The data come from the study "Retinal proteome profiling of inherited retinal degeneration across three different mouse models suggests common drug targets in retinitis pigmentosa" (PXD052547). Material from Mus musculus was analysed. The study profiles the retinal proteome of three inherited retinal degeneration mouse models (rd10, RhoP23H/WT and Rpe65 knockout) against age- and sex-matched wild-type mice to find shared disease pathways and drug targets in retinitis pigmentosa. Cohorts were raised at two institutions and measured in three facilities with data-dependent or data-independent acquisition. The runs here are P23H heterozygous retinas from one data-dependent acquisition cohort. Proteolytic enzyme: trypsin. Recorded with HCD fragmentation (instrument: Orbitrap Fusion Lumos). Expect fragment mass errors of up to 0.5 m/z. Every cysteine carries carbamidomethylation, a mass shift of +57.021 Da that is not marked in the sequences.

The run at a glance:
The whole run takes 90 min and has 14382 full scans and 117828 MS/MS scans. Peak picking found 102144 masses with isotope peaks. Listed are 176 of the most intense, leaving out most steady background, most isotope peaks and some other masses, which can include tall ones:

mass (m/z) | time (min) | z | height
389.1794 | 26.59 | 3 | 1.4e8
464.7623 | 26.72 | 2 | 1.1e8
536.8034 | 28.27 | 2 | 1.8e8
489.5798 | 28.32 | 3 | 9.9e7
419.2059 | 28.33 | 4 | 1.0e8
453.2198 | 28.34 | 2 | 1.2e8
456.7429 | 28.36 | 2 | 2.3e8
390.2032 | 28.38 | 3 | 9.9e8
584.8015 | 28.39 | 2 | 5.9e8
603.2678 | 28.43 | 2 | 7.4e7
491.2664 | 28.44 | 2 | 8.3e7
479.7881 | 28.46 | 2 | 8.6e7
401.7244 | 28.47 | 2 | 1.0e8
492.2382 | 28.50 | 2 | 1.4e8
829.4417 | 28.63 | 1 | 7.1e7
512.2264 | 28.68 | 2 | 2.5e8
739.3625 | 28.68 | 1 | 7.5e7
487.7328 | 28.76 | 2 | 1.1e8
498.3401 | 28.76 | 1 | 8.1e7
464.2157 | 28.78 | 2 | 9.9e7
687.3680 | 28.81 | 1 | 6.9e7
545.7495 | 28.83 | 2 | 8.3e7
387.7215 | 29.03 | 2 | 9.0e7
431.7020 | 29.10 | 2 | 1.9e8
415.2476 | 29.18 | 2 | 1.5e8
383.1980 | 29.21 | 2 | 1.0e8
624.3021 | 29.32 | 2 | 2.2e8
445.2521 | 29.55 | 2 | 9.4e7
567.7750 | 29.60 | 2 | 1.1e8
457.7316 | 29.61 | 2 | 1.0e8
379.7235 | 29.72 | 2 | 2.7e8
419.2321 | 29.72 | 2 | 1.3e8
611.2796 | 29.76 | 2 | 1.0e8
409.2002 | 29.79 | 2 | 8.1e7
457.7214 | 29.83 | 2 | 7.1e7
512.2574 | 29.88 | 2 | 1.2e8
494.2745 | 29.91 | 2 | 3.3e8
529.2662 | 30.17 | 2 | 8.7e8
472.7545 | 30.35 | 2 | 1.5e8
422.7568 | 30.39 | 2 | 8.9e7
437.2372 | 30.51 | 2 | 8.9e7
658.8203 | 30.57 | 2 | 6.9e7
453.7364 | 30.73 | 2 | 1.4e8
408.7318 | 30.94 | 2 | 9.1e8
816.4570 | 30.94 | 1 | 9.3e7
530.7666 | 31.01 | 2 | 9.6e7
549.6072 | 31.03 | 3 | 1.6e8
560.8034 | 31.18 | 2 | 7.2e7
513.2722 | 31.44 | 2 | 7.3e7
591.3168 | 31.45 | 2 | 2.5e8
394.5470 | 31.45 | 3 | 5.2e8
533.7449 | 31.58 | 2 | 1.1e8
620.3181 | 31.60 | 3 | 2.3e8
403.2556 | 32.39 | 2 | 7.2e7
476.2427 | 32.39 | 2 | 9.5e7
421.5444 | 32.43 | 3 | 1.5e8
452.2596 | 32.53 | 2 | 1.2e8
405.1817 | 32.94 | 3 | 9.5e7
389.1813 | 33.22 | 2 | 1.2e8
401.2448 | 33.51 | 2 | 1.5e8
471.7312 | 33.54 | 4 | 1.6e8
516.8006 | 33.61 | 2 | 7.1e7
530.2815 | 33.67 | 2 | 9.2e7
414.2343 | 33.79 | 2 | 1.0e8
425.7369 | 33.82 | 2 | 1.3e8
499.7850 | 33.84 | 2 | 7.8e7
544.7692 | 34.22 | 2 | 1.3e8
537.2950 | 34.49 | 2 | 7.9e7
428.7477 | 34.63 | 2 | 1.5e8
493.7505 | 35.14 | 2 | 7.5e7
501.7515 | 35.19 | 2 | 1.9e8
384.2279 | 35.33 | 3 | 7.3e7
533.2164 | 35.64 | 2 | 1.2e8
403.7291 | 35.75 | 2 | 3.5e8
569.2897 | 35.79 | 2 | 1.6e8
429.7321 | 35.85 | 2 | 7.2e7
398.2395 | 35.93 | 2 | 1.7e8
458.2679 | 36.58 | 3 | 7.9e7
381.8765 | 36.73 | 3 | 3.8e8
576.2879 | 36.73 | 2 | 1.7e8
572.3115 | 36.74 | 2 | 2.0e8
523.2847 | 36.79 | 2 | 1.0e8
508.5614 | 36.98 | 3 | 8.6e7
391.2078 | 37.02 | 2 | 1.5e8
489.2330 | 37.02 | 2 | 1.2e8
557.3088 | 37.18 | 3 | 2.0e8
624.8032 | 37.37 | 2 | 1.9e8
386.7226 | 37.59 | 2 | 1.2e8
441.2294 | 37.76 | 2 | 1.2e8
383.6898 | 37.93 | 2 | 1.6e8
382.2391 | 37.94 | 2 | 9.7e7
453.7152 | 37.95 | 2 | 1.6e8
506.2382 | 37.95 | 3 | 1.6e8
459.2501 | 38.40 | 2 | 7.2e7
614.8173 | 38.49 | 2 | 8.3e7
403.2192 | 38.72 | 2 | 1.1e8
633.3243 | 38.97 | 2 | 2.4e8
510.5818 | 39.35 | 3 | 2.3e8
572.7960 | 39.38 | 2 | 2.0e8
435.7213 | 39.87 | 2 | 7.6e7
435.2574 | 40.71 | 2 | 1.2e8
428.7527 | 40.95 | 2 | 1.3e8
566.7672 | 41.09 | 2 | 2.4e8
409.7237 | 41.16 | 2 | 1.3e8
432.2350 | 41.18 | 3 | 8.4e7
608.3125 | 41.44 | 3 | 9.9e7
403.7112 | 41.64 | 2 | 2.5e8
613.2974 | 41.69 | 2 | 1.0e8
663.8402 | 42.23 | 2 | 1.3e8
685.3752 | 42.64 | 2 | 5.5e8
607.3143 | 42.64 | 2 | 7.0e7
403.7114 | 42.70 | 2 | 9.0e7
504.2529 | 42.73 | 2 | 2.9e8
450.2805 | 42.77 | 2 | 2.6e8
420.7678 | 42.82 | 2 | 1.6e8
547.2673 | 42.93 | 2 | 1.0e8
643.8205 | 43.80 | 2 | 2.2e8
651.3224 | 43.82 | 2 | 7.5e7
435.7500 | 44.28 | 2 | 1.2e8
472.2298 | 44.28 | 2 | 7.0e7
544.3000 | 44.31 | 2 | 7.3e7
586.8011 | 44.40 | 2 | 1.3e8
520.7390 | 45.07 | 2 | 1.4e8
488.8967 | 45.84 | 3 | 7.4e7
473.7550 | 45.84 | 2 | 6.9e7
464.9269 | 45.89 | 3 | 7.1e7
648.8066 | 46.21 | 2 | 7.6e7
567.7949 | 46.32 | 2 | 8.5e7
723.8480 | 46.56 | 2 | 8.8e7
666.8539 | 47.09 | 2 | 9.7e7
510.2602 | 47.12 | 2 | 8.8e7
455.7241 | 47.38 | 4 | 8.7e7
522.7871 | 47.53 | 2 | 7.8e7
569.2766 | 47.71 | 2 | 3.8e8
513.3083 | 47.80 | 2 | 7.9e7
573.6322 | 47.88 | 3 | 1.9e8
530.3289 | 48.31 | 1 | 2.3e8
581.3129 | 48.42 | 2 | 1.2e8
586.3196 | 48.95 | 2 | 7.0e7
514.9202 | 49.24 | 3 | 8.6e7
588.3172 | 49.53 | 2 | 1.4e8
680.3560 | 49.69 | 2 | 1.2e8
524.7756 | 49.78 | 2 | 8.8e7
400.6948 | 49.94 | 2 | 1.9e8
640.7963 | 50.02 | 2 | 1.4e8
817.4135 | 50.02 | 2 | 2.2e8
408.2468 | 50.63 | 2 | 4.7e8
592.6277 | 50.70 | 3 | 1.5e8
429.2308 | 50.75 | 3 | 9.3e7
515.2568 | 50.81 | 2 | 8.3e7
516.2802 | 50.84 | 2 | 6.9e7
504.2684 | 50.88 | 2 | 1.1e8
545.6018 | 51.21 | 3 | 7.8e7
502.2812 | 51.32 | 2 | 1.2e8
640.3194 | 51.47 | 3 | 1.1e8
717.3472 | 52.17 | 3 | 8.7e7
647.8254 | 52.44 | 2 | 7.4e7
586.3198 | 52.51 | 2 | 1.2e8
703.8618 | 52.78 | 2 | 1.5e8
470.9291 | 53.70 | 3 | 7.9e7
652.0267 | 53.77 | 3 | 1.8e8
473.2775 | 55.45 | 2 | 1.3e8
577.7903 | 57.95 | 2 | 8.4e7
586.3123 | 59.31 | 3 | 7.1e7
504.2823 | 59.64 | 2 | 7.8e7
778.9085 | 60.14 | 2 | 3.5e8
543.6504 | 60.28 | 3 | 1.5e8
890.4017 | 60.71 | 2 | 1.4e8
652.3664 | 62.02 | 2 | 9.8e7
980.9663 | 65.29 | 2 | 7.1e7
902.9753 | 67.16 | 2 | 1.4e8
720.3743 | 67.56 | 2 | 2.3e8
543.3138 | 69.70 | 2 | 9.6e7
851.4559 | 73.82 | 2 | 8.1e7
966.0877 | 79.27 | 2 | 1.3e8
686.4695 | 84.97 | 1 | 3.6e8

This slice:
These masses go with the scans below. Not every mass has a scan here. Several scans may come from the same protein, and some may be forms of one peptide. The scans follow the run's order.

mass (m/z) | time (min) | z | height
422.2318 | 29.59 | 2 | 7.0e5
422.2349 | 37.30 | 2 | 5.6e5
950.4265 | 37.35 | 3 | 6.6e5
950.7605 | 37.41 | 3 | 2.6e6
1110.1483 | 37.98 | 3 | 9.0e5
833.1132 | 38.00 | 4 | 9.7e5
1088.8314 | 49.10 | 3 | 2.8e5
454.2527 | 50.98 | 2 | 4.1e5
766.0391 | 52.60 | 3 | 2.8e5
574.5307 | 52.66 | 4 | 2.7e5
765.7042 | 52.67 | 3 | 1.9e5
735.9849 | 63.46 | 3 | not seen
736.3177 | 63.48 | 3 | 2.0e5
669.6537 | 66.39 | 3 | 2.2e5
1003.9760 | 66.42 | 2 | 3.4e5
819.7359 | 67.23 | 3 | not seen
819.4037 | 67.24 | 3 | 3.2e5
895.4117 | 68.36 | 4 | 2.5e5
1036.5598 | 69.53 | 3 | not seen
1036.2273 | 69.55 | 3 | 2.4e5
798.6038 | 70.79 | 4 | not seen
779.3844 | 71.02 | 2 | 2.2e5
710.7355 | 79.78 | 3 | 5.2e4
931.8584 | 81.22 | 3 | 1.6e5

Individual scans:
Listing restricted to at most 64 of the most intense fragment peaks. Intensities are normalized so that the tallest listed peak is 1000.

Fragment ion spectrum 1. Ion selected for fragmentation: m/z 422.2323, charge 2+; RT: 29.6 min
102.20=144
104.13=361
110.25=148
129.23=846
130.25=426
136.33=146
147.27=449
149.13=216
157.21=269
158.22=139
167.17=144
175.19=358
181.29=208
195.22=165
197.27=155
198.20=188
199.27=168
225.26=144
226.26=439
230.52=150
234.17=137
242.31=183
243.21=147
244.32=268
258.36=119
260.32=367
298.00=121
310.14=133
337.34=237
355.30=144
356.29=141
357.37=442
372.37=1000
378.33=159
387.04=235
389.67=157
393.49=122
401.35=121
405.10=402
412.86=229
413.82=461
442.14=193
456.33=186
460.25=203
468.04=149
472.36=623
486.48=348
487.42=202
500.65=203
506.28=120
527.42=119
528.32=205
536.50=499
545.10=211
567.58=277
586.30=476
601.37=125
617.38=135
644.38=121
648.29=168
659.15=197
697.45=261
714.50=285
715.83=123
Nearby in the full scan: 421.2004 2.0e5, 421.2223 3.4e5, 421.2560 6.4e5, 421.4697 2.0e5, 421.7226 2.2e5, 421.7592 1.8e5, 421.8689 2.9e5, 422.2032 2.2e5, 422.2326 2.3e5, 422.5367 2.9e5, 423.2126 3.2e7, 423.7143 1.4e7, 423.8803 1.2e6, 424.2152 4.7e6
Top candidate: ENKDLPK - toss-up; or DGGSAVLPK - long shot; or ENKDPLK - long shot
Source protein: Teashirt homolog 1 (Tshz1, Q5DTH5), if the peptide is right
What each peak is, taking the likeliest candidate: 102.20 = a1, 129.23 = y1-18, 147.27 = y1, 226.26 = y2-18 or b2-18, 244.32 = y2, 355.30 = b3-17, 357.37 = y3, 372.37 = b3, 472.36 = y4, 697.45 = b6, 714.50 = y6

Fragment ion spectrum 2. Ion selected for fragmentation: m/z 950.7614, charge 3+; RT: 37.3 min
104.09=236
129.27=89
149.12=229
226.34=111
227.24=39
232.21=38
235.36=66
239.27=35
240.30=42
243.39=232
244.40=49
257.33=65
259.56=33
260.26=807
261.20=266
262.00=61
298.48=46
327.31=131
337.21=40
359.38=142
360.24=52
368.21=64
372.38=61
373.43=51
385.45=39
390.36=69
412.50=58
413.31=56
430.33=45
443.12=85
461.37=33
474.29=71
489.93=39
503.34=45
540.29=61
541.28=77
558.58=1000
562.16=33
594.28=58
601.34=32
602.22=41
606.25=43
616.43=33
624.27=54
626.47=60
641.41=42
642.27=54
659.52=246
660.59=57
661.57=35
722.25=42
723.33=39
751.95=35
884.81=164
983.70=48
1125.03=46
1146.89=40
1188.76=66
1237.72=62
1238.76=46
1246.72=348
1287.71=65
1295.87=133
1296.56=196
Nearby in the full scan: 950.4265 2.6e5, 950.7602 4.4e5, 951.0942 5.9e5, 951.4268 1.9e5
Top candidate: MQVDQEEPHTEEQQQQPQTPAENK at M+1 - long shot; or MQVDQEEPHTEEQQ[Deamidated]QQPQTPAENK - long shot; or MQVDQEEPHTEEQQQQ[Deamidated]PQTPAENK - long shot; or MQVDQEEPHTEEQQQ[Deamidated]QPQTPAENK - long shot
Source protein: Heat shock 70 kDa protein 4 (Hspa4, Q61316), if the peptide is right
What each peak is, taking the likeliest candidate: 104.09 = M immonium, 129.27 = y1-18, 232.21 = a2, 243.39 = y2-18 or b2-17, 260.26 = b2, 359.38 = b3, 372.38 = y3-18, 390.36 = y3, 443.12 = y8^2+, 461.37 = y4, 474.29 = b4, 558.58 = y5, 641.41 = y6-18, 659.52 = y6, 660.59 = y6 iso1, 884.81 = y8, 983.70 = b16^2+, 1146.89 = b19^2+, 1188.76 = y20^2+, 1295.87 = y22^2+, 1296.56 = a11

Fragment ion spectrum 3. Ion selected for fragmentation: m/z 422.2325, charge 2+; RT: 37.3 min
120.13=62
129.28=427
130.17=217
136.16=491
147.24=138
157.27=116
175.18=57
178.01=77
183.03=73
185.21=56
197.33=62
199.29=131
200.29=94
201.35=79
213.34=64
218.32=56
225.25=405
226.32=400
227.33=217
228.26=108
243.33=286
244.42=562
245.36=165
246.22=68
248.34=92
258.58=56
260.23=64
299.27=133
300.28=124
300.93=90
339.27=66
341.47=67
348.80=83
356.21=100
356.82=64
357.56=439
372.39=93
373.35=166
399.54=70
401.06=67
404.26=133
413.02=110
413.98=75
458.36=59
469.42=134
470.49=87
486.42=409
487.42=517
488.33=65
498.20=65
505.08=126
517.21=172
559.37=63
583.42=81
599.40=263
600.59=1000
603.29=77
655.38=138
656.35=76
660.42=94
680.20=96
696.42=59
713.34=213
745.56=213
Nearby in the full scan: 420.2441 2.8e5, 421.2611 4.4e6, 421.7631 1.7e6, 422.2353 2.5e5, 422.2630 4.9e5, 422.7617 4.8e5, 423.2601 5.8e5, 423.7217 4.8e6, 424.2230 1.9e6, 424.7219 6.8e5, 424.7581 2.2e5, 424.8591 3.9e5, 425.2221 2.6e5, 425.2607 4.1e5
Top candidate: ENKDLPK - very likely
Source protein: Teashirt homolog 1 (Tshz1, Q5DTH5)
What each peak is: 129.28 = y1-18, 147.24 = y1, 244.42 = y2 or b2, 300.93 = y5^2+ or b5^2+, 357.56 = y3, 372.39 = b3, 469.42 = b4-18, 487.42 = b4, 488.33 = b4 iso1, 583.42 = b5-17 or y5-17, 600.59 = y5

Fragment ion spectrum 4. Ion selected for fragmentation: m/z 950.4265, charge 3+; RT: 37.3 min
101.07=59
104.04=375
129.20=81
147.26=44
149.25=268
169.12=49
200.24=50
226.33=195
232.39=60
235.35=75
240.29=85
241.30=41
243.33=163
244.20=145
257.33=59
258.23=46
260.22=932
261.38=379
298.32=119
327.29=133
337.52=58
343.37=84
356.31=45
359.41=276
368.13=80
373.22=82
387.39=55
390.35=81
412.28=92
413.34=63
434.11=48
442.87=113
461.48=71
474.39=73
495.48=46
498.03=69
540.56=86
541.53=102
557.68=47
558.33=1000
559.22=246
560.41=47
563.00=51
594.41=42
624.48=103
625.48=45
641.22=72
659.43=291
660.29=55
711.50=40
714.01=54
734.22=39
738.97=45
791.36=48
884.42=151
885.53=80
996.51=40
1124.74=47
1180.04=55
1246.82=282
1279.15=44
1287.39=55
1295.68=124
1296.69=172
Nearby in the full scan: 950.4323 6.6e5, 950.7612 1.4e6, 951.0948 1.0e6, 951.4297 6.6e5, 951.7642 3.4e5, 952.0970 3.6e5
Top candidate: MQVDQEEPHTEEQQQQPQTPAENK - near certain
Source protein: Heat shock 70 kDa protein 4 (Hspa4, Q61316)
What each peak is: 104.04 = M immonium, 129.20 = y1-18, 147.26 = y1, 243.33 = y2-18 or b2-17, 260.22 = b2, 359.41 = b3, 373.22 = y3-17, 390.35 = y3, 442.87 = y8^2+, 461.48 = y4, 474.39 = b4, 558.33 = y5, 559.22 = y5 iso1, 659.43 = y6, 660.29 = y6 iso1, 791.36 = b13^2+, 884.42 = y8, 885.53 = y8 iso1, 1124.74 = y19^2+, 1296.69 = a11

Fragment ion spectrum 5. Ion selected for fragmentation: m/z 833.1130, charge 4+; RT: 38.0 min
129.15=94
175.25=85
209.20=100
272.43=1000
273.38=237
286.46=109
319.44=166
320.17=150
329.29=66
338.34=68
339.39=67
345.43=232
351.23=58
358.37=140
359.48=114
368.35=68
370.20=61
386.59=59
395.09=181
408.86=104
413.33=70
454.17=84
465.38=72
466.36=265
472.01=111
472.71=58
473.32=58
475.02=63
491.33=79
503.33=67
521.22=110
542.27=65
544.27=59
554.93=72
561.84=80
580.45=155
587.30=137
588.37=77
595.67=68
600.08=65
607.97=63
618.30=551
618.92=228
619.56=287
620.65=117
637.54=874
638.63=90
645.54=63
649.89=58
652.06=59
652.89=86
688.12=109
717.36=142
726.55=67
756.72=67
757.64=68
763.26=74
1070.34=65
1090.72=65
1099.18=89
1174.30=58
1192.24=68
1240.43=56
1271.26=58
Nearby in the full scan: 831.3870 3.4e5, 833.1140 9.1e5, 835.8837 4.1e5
Top candidate: HAEQNGPVDGQGDNPGSQAAEHGADTAVPSDGDK at M+1 - toss-up; or HAEQNGPVDGQGDN[Deamidated]PGSQAAEHGADTAVPSDGDK - long shot; or HAEQNGPVDGQGDNPGSQ[Deamidated]AAEHGADTAVPSDGDK - long shot
Source protein: Heat shock 70 kDa protein 4 (Hspa4, Q61316), if the peptide is right
What each peak is, taking the likeliest candidate: 129.15 = y1-18, 209.20 = b2, 319.44 = y3 or b6^2+, 320.17 = b3-18, 338.34 = b3, 395.09 = y8^2+, 466.36 = b4, 475.02 = b9^2+, 521.22 = y5, 580.45 = b5, 618.30 = y6, 637.54 = b6 or y20^3+, 717.36 = y7, 1070.34 = y22^2+, 1271.26 = b26^2+

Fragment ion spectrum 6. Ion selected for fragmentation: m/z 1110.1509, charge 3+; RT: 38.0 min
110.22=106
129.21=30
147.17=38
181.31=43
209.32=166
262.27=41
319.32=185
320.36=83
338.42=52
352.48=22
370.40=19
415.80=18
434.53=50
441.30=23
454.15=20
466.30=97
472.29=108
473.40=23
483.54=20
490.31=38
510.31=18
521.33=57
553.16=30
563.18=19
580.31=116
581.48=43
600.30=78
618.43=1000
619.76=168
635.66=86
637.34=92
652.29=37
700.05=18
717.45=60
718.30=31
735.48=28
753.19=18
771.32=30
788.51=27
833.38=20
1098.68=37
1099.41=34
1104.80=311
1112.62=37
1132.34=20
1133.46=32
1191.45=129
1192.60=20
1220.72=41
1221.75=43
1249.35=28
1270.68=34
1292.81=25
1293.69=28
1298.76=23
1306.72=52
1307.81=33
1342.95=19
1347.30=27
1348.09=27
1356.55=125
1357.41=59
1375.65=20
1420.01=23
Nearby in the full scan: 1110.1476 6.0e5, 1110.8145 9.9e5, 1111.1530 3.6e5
Top candidate: HAEQNGPVDGQGDNPGSQAAEHGADTAVPSDGDK - near certain
Source protein: Heat shock 70 kDa protein 4 (Hspa4, Q61316)
What each peak is: 110.22 = H immonium, 129.21 = y1-18, 147.17 = y1, 181.31 = a2, 209.32 = b2, 262.27 = y2, 319.32 = y3, 466.30 = b4, 521.33 = y5, 580.31 = b5, 581.48 = b5 iso1, 600.30 = y6-18, 618.43 = y6, 635.66 = y13^2+, 637.34 = b6, 735.48 = y15^2+, 788.51 = y8, 1098.68 = y23^2+, 1191.45 = y25^2+, 1220.72 = b25^2+, 1306.72 = b27^2+, 1356.55 = b28^2+

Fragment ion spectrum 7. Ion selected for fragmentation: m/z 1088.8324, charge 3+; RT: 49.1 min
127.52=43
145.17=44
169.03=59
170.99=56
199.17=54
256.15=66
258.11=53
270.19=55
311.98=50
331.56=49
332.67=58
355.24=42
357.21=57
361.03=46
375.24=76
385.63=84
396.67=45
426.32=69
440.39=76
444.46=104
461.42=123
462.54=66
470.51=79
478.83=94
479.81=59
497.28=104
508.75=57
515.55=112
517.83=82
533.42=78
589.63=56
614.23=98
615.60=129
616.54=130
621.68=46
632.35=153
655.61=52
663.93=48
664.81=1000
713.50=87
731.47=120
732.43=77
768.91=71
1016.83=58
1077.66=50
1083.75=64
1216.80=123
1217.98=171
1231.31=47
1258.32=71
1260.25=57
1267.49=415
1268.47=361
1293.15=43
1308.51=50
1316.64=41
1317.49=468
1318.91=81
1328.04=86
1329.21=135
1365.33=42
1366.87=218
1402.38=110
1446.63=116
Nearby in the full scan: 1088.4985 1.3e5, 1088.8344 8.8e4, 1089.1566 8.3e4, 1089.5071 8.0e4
Top candidate: GSETSAVVTEEDDDDEDAAPPVIAPR[Deamidated]PDHTK - long shot
Source protein: Serine/threonine-protein kinase PAK 2 (Pak2, Q8CIN4), if the peptide is right
What each peak is: 145.17 = b2, 375.24 = b4, 385.63 = y3, 444.46 = b5-18, 515.55 = b6-18, 533.42 = b6, 616.54 = y11^2+, 632.35 = b7, 664.81 = y12^2+, 713.50 = b8-18, 731.47 = b8, 1267.49 = y23^2+, 1317.49 = y24^2+, 1329.21 = y12, 1366.87 = y25^2+, 1402.38 = y26^2+

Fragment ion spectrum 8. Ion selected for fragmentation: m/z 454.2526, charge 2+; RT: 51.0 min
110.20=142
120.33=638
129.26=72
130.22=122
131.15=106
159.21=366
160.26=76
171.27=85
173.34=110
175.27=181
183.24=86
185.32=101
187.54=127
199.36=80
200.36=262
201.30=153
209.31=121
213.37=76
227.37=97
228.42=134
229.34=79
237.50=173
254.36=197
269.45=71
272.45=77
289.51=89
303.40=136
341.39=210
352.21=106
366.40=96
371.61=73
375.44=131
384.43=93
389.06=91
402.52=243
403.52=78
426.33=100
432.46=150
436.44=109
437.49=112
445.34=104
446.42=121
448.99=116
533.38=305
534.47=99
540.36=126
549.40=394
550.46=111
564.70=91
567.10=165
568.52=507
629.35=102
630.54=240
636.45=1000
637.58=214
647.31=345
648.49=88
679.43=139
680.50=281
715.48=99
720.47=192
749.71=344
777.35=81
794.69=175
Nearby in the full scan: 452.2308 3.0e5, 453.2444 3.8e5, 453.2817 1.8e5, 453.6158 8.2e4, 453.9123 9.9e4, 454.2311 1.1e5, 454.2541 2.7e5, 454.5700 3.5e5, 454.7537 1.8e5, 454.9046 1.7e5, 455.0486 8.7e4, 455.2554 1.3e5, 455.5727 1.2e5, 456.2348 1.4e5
Top candidate: ASLSFLNR - near certain
Source protein: Palmitoyl-protein thioesterase ABHD10, mitochondrial (Abhd10, Q6PE15)
What each peak is: 120.33 = F immonium, 159.21 = b2, 175.27 = y1, 254.36 = b3-18, 341.39 = b4-18, 375.44 = y6^2+, 402.52 = y3, 403.52 = y3 iso1, 445.34 = p-18^2+, 549.40 = y4, 550.46 = y4 iso1, 636.45 = y5, 637.58 = y5 iso1, 715.48 = b7-18, 749.71 = y6

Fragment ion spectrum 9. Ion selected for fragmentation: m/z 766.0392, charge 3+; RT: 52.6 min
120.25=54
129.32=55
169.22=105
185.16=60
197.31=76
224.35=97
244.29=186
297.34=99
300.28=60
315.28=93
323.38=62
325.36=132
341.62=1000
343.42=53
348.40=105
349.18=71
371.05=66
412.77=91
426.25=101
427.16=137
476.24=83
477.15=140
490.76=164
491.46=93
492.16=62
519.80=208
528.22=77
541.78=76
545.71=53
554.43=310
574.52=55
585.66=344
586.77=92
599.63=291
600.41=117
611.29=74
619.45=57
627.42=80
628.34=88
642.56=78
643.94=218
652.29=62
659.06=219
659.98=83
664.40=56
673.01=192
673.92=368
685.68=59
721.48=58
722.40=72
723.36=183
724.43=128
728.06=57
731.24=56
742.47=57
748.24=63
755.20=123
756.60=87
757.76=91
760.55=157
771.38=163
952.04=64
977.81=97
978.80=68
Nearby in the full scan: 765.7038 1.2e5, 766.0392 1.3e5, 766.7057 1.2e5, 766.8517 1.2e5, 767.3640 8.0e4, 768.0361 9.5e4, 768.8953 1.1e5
Top candidate: DRQWHQEGCFPVLTAEPPK at M+1 - very likely
Source protein: Beta-crystallin B1 (Crybb1, Q9WVJ5)
What each peak is: 120.25 = F immonium, 244.29 = y2, 341.62 = y3, 426.25 = b6^2+, 476.24 = y9^2+, 490.76 = b7^2+, 585.66 = b14^3+, 599.63 = b9^2+, 642.56 = y6, 673.01 = b10^2+, 723.36 = b5, 977.81 = b16^2+

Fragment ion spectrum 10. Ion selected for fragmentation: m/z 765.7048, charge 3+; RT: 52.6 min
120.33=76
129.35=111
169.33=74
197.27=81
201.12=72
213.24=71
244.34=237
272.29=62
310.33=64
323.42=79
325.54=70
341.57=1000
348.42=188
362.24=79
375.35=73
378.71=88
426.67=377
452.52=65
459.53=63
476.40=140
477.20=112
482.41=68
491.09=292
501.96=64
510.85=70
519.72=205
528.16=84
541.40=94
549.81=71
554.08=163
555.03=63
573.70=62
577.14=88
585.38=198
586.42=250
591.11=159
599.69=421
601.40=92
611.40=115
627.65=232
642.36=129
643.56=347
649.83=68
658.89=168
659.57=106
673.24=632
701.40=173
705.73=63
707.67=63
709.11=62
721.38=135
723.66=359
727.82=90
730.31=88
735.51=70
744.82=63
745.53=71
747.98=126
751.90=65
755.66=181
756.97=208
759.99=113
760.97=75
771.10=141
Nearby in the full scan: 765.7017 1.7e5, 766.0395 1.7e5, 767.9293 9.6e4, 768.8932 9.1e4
Top candidate: DRQWHQEGCFPVLTAEPPK - near certain
Source protein: Beta-crystallin B1 (Crybb1, Q9WVJ5)
What each peak is: 120.33 = F immonium, 129.35 = y1-18, 244.34 = y2, 272.29 = b2, 323.42 = y3-18, 341.57 = y3, 426.67 = b6^2+, 452.52 = y4-18, 476.40 = y9^2+, 491.09 = b7^2+, 519.72 = b8^2+, 541.40 = y5, 586.42 = b4, 599.69 = b9^2+, 642.36 = y6, 673.24 = b10^2+, 721.38 = b11^2+, 727.82 = y18^3+, 755.66 = y7, 759.99 = p-18^3+, 771.10 = b12^2+

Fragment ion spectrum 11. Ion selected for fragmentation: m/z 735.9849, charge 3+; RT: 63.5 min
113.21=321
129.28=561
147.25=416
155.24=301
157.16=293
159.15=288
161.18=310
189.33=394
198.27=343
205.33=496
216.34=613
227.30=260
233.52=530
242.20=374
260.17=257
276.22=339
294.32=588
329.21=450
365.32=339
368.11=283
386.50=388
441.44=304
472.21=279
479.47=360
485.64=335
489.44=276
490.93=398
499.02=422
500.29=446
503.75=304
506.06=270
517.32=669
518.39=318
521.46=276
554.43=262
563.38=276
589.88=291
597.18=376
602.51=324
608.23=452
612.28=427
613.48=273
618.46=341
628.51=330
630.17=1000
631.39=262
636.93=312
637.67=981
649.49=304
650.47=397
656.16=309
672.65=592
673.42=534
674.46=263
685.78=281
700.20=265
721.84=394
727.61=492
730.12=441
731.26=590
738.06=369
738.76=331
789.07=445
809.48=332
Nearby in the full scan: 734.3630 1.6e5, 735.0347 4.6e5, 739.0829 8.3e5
Top candidate: GMSQLITMACGSCSNENAFK - near certain
Source protein: 4-aminobutyrate aminotransferase, mitochondrial (Abat, P61922)
What each peak is: 147.25 = y1, 161.18 = a2, 276.22 = b3 or y2-18, 294.32 = y2, 365.32 = y3, 479.47 = y4, 517.32 = b5, 608.23 = y5, 637.67 = y11^2+, 730.12 = p-18^3+, 738.76 = y13^2+, 789.07 = y14^2+, 809.48 = y7

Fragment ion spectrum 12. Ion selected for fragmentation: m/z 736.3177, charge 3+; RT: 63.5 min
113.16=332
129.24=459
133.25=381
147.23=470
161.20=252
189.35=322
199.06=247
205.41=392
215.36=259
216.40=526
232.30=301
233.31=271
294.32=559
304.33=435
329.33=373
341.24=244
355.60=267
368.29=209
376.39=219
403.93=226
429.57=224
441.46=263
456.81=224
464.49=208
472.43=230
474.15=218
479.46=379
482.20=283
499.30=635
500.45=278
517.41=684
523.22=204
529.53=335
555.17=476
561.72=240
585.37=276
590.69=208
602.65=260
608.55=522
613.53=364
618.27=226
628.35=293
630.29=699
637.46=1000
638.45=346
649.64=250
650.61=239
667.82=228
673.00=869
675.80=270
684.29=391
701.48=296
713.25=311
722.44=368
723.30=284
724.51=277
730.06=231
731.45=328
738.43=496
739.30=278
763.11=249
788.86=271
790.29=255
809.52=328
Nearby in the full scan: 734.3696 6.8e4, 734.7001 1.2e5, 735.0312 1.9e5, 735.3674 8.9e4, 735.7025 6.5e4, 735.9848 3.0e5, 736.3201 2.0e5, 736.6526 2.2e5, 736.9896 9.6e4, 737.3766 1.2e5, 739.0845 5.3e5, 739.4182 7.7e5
Top candidate: GMSQLITMACGSCSNENAFK at M+1 - very likely
Source protein: 4-aminobutyrate aminotransferase, mitochondrial (Abat, P61922)
What each peak is: 129.24 = y1-18, 147.23 = y1, 161.20 = a2, 294.32 = y2, 479.46 = y4, 517.41 = b5, 608.55 = y5, 637.46 = y11^2+, 673.00 = y12^2+, 722.44 = y6, 731.45 = b7, 738.43 = y13^2+, 788.86 = y14^2+, 809.52 = y7

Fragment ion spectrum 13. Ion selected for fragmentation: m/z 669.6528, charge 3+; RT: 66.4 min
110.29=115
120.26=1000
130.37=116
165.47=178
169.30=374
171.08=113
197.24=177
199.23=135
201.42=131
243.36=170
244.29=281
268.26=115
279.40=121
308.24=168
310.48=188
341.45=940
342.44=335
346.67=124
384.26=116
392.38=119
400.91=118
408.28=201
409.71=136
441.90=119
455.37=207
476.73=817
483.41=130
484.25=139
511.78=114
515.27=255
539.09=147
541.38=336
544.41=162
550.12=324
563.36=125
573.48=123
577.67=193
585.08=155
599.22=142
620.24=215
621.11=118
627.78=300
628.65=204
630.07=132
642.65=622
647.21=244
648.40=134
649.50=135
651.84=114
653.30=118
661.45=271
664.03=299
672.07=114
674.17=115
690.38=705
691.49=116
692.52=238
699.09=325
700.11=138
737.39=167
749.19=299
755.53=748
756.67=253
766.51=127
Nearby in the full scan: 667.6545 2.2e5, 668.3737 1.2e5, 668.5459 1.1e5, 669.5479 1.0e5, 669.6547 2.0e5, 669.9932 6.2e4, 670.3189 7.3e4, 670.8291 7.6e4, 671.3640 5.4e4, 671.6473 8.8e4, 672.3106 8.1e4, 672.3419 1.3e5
Compared with scan 10, the neutral mass is about 288.16 Da lighter. Recurring here: that scan's y2, y3, y5, y6, y7 and y9^2+. Shifted by that mass, divided by the ion's charge: that scan's b9^2+ to 455.37 (b7^2+ here), b11^2+ to 577.67 (b9^2+ here).
Top candidate: [Gln->pyro-Glu]-QWHQEGCFPVLTAEPPK - near certain
Source protein: Beta-crystallin B1 (Crybb1, Q9WVJ5)
What each peak is: 110.29 = H immonium, 120.26 = F immonium, 244.29 = y2, 341.45 = y3, 455.37 = b7^2+, 476.73 = y9^2+, 541.38 = y5, 550.12 = y10^2+, 563.36 = b4, 577.67 = b9^2+, 630.07 = y11^2+, 642.65 = y6, 664.03 = p-18^3+, 692.52 = b5, 755.53 = y7, 756.67 = y7 iso1

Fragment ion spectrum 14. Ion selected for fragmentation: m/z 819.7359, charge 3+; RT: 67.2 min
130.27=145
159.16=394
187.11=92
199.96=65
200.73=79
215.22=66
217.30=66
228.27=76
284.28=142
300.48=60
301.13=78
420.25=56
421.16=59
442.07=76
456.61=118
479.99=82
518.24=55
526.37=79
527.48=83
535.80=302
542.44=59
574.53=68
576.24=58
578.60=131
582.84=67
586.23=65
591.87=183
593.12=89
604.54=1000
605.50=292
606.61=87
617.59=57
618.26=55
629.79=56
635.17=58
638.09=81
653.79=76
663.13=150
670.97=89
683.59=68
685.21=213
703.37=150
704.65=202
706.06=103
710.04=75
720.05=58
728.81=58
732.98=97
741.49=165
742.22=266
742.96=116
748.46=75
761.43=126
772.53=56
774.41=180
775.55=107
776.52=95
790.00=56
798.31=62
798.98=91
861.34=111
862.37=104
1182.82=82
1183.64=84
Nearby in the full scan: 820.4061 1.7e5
Top candidate: TGPFAEHSN[Deamidated]QLWNISAVPSWSK - long shot; or TGPFAEHSNQ[Deamidated]LWNISAVPSWSK - long shot
Source protein: Serine/threonine-protein phosphatase 2A activator (Ptpa, P58389), if the peptide is right
What each peak is, taking the likeliest candidate: 228.27 = a3, 420.25 = y3, 535.80 = b10^2+, 604.54 = y5, 605.50 = y5 iso1, 638.09 = y11^2+, 703.37 = y6, 742.22 = b13^2+, 774.41 = y7, 775.55 = y7 iso1, 790.00 = b14-18^2+, 798.98 = b14^2+, 861.34 = y8, 1183.64 = b11

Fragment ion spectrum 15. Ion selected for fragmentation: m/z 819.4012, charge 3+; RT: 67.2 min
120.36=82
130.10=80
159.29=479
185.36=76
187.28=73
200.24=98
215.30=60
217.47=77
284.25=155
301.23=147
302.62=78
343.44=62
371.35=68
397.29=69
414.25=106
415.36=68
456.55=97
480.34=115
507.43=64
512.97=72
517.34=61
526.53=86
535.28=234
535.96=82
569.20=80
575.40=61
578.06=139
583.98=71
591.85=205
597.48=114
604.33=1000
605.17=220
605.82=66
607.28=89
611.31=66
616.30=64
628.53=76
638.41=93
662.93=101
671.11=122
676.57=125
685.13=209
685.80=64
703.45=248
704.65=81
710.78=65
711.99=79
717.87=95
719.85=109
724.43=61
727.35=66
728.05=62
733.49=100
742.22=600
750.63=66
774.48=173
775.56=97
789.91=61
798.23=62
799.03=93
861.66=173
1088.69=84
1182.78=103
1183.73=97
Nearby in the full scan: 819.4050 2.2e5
Top candidate: TGPFAEHSNQLWNISAVPSWSK - near certain
Source protein: Serine/threonine-protein phosphatase 2A activator (Ptpa, P58389)
What each peak is: 120.36 = F immonium, 414.25 = b8^2+, 507.43 = y4, 535.28 = b10^2+, 575.40 = a6, 591.85 = b11^2+, 604.33 = y5, 605.17 = y5 iso1, 685.13 = b12^2+, 703.45 = y6, 704.65 = y6 iso1, 742.22 = b13^2+, 774.48 = y7, 775.56 = y7 iso1, 861.66 = y8, 1088.69 = y10, 1182.78 = b11, 1183.73 = b11 iso1

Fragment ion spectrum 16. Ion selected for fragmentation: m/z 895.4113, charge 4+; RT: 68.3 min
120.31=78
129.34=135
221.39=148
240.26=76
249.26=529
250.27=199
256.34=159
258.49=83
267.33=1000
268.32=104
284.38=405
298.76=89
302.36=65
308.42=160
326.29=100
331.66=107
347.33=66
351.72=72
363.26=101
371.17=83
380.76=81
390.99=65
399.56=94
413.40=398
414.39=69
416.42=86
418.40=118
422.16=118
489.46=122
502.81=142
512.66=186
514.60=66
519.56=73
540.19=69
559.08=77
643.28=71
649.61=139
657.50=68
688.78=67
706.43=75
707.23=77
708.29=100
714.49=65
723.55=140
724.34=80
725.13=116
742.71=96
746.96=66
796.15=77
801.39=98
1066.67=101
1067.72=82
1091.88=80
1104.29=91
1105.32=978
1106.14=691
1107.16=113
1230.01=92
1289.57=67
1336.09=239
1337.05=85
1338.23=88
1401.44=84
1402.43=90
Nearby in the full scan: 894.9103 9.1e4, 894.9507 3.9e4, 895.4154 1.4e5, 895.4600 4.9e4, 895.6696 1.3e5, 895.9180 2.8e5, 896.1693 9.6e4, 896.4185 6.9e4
Top candidate: unidentified

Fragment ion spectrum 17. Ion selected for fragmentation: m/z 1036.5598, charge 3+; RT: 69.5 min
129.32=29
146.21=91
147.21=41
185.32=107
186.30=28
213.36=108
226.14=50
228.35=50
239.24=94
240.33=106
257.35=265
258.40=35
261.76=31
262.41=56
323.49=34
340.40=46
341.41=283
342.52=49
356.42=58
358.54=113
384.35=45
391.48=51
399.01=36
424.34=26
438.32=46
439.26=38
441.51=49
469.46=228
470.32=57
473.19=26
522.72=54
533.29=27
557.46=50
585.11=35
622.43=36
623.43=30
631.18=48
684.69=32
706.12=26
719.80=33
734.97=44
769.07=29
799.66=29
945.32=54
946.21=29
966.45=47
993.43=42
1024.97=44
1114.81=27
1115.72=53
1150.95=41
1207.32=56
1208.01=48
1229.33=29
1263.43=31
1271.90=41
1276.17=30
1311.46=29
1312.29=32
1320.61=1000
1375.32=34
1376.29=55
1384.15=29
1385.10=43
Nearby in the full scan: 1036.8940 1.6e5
Top candidate: LVQQPQNASTFIN[Deamidated]RPALGILPPENFVDK - long shot; or LVQQPQNASTFINRPALGILPPENFVDK at M+1 - long shot; or LVQQPQNASTFINRPALGILPPEN[Deamidated]FVDK - long shot; or LVQQPQ[Deamidated]NASTFINRPALGILPPENFVDK - long shot
Source protein: 4-aminobutyrate aminotransferase, mitochondrial (Abat, P61922), if the peptide is right
What each peak is, taking the likeliest candidate: 129.32 = y1-18, 185.32 = a2, 213.36 = b2, 262.41 = y2, 341.41 = b3, 469.46 = b4, 470.32 = b4 iso1, 622.43 = y5, 1150.95 = y21^2+, 1208.01 = y22^2+, 1271.90 = y23^2+, 1320.61 = y24^2+

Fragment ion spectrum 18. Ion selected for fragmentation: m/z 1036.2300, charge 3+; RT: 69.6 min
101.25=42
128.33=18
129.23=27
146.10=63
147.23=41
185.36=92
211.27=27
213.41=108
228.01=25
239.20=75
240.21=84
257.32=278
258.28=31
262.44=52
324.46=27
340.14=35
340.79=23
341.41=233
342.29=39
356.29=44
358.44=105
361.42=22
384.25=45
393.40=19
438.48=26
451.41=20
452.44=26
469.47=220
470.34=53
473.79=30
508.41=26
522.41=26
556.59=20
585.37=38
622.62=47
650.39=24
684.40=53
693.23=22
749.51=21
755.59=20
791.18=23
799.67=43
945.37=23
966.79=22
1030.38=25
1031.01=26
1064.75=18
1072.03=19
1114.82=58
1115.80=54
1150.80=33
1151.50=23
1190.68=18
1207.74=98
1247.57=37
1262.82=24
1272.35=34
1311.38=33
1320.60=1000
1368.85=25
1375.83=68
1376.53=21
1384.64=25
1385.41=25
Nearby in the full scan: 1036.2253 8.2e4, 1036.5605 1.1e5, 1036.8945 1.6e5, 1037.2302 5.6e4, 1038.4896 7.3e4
Top candidate: LVQQPQNASTFINRPALGILPPENFVDK - very likely
Source protein: 4-aminobutyrate aminotransferase, mitochondrial (Abat, P61922)
What each peak is: 129.23 = y1-18, 185.36 = a2, 213.41 = b2, 262.44 = y2, 324.46 = b3-17, 341.41 = b3, 361.42 = y3, 451.41 = b4-18, 452.44 = b4-17, 469.47 = b4, 470.34 = b4 iso1, 508.41 = y4, 622.62 = y5, 966.79 = b9, 1114.82 = y20^2+

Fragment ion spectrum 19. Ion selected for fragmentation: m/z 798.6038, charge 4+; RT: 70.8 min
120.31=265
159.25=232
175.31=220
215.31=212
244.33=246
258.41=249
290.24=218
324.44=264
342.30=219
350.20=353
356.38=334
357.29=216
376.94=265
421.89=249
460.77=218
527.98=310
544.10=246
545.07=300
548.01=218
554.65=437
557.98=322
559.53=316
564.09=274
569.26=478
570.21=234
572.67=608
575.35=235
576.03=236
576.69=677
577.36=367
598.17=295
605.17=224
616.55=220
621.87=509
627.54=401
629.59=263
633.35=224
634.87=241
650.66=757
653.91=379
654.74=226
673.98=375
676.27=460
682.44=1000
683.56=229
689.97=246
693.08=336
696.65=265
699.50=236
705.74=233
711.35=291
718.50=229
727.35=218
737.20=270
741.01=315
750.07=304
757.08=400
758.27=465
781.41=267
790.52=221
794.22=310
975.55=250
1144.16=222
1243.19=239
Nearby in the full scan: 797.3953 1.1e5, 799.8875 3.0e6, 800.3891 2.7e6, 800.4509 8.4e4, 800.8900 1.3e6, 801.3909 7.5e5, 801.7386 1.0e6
Top candidate: HWMNLCEDGVTSVFEMGAHFSQSVEHR at M+1 - likely; or HWMN[Deamidated]LCEDGVTSVFEMGAHFSQSVEHR - long shot; or HWMNLCEDGVTSVFEMGAHFSQ[Deamidated]SVEHR - long shot
Source protein: Interphotoreceptor matrix proteoglycan 2 (Impg2, Q80XH2)
What each peak is, taking the likeliest candidate: 120.31 = F immonium, 159.25 = W immonium, 175.31 = y1, 324.44 = b2, 421.89 = b6^2+ or y7^2+, 544.10 = b8^2+, 554.65 = y14^3+, 564.09 = y9^2+, 569.26 = b4, 570.21 = b4 iso1, 572.67 = b9^2+, 621.87 = b10^2+, 627.54 = y5, 650.66 = y17^3+, 682.44 = b5, 683.56 = b5 iso1, 741.01 = y20^3+, 758.27 = y13^2+, 794.22 = p-18^4+

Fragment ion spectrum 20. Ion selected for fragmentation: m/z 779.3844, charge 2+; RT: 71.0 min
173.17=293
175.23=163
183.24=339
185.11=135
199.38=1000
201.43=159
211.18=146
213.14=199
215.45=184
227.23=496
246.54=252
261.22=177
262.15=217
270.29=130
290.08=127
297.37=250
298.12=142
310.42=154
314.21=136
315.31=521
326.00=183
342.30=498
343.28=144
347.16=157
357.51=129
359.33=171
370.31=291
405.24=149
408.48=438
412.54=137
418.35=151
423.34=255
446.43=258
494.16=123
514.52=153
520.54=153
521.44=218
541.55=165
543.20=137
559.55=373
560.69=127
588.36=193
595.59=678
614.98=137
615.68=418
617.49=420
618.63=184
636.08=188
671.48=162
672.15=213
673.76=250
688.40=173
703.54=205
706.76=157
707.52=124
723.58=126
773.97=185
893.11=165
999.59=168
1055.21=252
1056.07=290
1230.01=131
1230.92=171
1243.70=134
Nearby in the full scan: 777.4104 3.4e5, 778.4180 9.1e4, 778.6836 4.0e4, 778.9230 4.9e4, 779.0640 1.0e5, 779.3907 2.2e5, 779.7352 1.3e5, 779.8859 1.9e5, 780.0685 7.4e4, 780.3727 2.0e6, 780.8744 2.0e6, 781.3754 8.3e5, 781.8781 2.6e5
Top candidate: VTNMLFSEDLFNK - near certain
Source protein: Interphotoreceptor matrix proteoglycan 2 (Impg2, Q80XH2)
What each peak is: 173.17 = a2, 183.24 = b2-18, 201.43 = b2, 261.22 = y2, 297.37 = b3-18, 315.31 = b3, 408.48 = y3, 418.35 = a4, 446.43 = b4, 521.44 = y4, 541.55 = b5-18, 559.55 = b5, 560.69 = b5 iso1, 688.40 = b6-18, 999.59 = y8, 1243.70 = y10

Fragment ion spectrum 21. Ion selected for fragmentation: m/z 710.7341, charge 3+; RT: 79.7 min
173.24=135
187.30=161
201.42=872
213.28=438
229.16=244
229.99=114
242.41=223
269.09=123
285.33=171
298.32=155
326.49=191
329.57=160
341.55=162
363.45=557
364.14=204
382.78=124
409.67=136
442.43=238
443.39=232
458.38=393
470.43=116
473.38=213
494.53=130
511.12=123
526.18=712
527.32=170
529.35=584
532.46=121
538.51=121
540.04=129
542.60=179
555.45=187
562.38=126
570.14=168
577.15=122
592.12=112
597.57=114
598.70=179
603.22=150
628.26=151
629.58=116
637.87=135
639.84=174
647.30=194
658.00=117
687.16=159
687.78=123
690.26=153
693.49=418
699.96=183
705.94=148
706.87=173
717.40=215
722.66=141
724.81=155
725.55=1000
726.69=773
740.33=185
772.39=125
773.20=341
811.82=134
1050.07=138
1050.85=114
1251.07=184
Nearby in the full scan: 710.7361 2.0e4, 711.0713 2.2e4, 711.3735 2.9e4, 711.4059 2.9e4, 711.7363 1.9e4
Top candidate: SLQLINAVLQPDLPVAPEGR - near certain
Source protein: a variant or close relative of Interphotoreceptor matrix proteoglycan 2 (Impg2, Q80XH2)
What each peak is: 173.24 = a2, 201.42 = b2, 363.45 = y7^2+, 442.43 = b4, 458.38 = y4, 526.18 = y10^2+, 529.35 = y5, 555.45 = b5, 647.30 = b12^2+, 687.16 = y13-18^2+, 725.55 = y7

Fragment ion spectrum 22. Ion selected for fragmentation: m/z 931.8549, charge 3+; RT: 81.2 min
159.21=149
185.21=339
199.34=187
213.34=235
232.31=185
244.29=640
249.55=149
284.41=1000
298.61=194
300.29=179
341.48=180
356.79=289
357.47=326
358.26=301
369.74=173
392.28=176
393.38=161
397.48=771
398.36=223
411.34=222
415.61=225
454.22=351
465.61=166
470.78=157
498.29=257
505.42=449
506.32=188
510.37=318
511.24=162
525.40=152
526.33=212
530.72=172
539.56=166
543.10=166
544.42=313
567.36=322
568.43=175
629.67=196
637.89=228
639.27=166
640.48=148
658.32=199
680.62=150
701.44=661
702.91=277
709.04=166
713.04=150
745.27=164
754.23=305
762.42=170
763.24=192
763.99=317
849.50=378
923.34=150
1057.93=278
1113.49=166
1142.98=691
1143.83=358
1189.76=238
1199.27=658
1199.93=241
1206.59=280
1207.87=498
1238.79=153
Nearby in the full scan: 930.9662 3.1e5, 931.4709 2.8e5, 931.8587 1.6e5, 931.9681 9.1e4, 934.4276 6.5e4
Top candidate: VIALIGIATAADGLVTQ[Deamidated]YHALPVETQK - toss-up; or VIALIGIATAADGLVTQYHALPVETQK at M+1 - long shot
Source protein: Palmitoyl-protein thioesterase ABHD10, mitochondrial (Abhd10, Q6PE15), if the peptide is right
What each peak is, taking the likeliest candidate: 185.21 = a2, 213.34 = b2, 284.41 = b3, 397.48 = b4, 398.36 = b4 iso1, 505.42 = y4, 506.32 = y4 iso1, 510.37 = b5, 567.36 = b6, 680.62 = b7, 701.44 = y6, 762.42 = y22^3+, 1057.93 = y20^2+, 1142.98 = y22^2+, 1199.27 = y23^2+

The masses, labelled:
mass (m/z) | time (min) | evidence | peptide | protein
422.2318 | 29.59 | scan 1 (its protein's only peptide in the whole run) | ENKDLPK (only a guess) | Tshz1, if the peptide is right (rests on one peptide)
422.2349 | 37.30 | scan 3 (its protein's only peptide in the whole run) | ENKDLPK | Tshz1 (rests on one peptide)
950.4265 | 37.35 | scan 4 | MQVDQEEPHTEEQQQQPQTPAENK | Hspa4
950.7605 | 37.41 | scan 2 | MQVDQEEPHTEEQQQQPQTPAENK at M+1 (only a guess) | Hspa4, if the peptide is right
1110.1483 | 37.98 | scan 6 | HAEQNGPVDGQGDNPGSQAAEHGADTAVPSDGDK | Hspa4
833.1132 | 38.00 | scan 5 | HAEQNGPVDGQGDNPGSQAAEHGADTAVPSDGDK at M+1 (only a guess) | Hspa4, if the peptide is right
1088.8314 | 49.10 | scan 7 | GSETSAVVTEEDDDDEDAAPPVIAPR[Deamidated]PDHTK (only a guess) | Pak2, if the peptide is right
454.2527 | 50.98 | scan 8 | ASLSFLNR | Abhd10
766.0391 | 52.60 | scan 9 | DRQWHQEGCFPVLTAEPPK at M+1 | Crybb1
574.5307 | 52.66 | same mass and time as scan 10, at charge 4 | DRQWHQEGCFPVLTAEPPK | Crybb1
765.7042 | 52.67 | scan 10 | DRQWHQEGCFPVLTAEPPK | Crybb1
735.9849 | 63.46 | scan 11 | GMSQLITMACGSCSNENAFK | Abat
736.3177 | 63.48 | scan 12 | GMSQLITMACGSCSNENAFK at M+1 | Abat
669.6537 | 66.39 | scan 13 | [Gln->pyro-Glu]-QWHQEGCFPVLTAEPPK | Crybb1
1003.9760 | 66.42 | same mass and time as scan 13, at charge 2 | [Gln->pyro-Glu]-QWHQEGCFPVLTAEPPK | Crybb1
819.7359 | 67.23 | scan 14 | TGPFAEHSN[Deamidated]QLWNISAVPSWSK (only a guess) | Ptpa, if the peptide is right
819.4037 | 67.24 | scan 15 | TGPFAEHSNQLWNISAVPSWSK | Ptpa
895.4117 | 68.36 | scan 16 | unknown | -
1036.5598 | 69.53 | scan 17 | LVQQPQNASTFIN[Deamidated]RPALGILPPENFVDK (only a guess) | Abat, if the peptide is right
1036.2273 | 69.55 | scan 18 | LVQQPQNASTFINRPALGILPPENFVDK | Abat
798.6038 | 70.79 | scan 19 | HWMNLCEDGVTSVFEMGAHFSQSVEHR at M+1 (uncertain) | Impg2
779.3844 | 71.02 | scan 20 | VTNMLFSEDLFNK | Impg2
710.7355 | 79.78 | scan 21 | SLQLINAVLQPDLPVAPEGR | a variant or close relative of Impg2
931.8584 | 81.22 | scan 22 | VIALIGIATAADGLVTQ[Deamidated]YHALPVETQK (uncertain) | Abhd10, if the peptide is right

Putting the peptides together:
- Scans 4 and 6: 2 peptides of Heat shock 70 kDa protein 4 (Hspa4, Q61316). These scans cover residues 522-545 and 800-833 of its 841 residues. Scans 2 and 5 may belong here too.
- Scans 9, 10 and 13: 2 peptides of Beta-crystallin B1 (Crybb1, Q9WVJ5). These scans cover residues 232-250 of its 250 residues.
- Scans 11, 12 and 18: 2 peptides of 4-aminobutyrate aminotransferase, mitochondrial (Abat, P61922). These scans cover residues 115-142 and 154-173 of its 500 residues. Scan 17 may belong here too.
- Scans 19, 20 and 21: 3 peptides of Interphotoreceptor matrix proteoglycan 2 (Impg2, Q80XH2) or of its close relatives.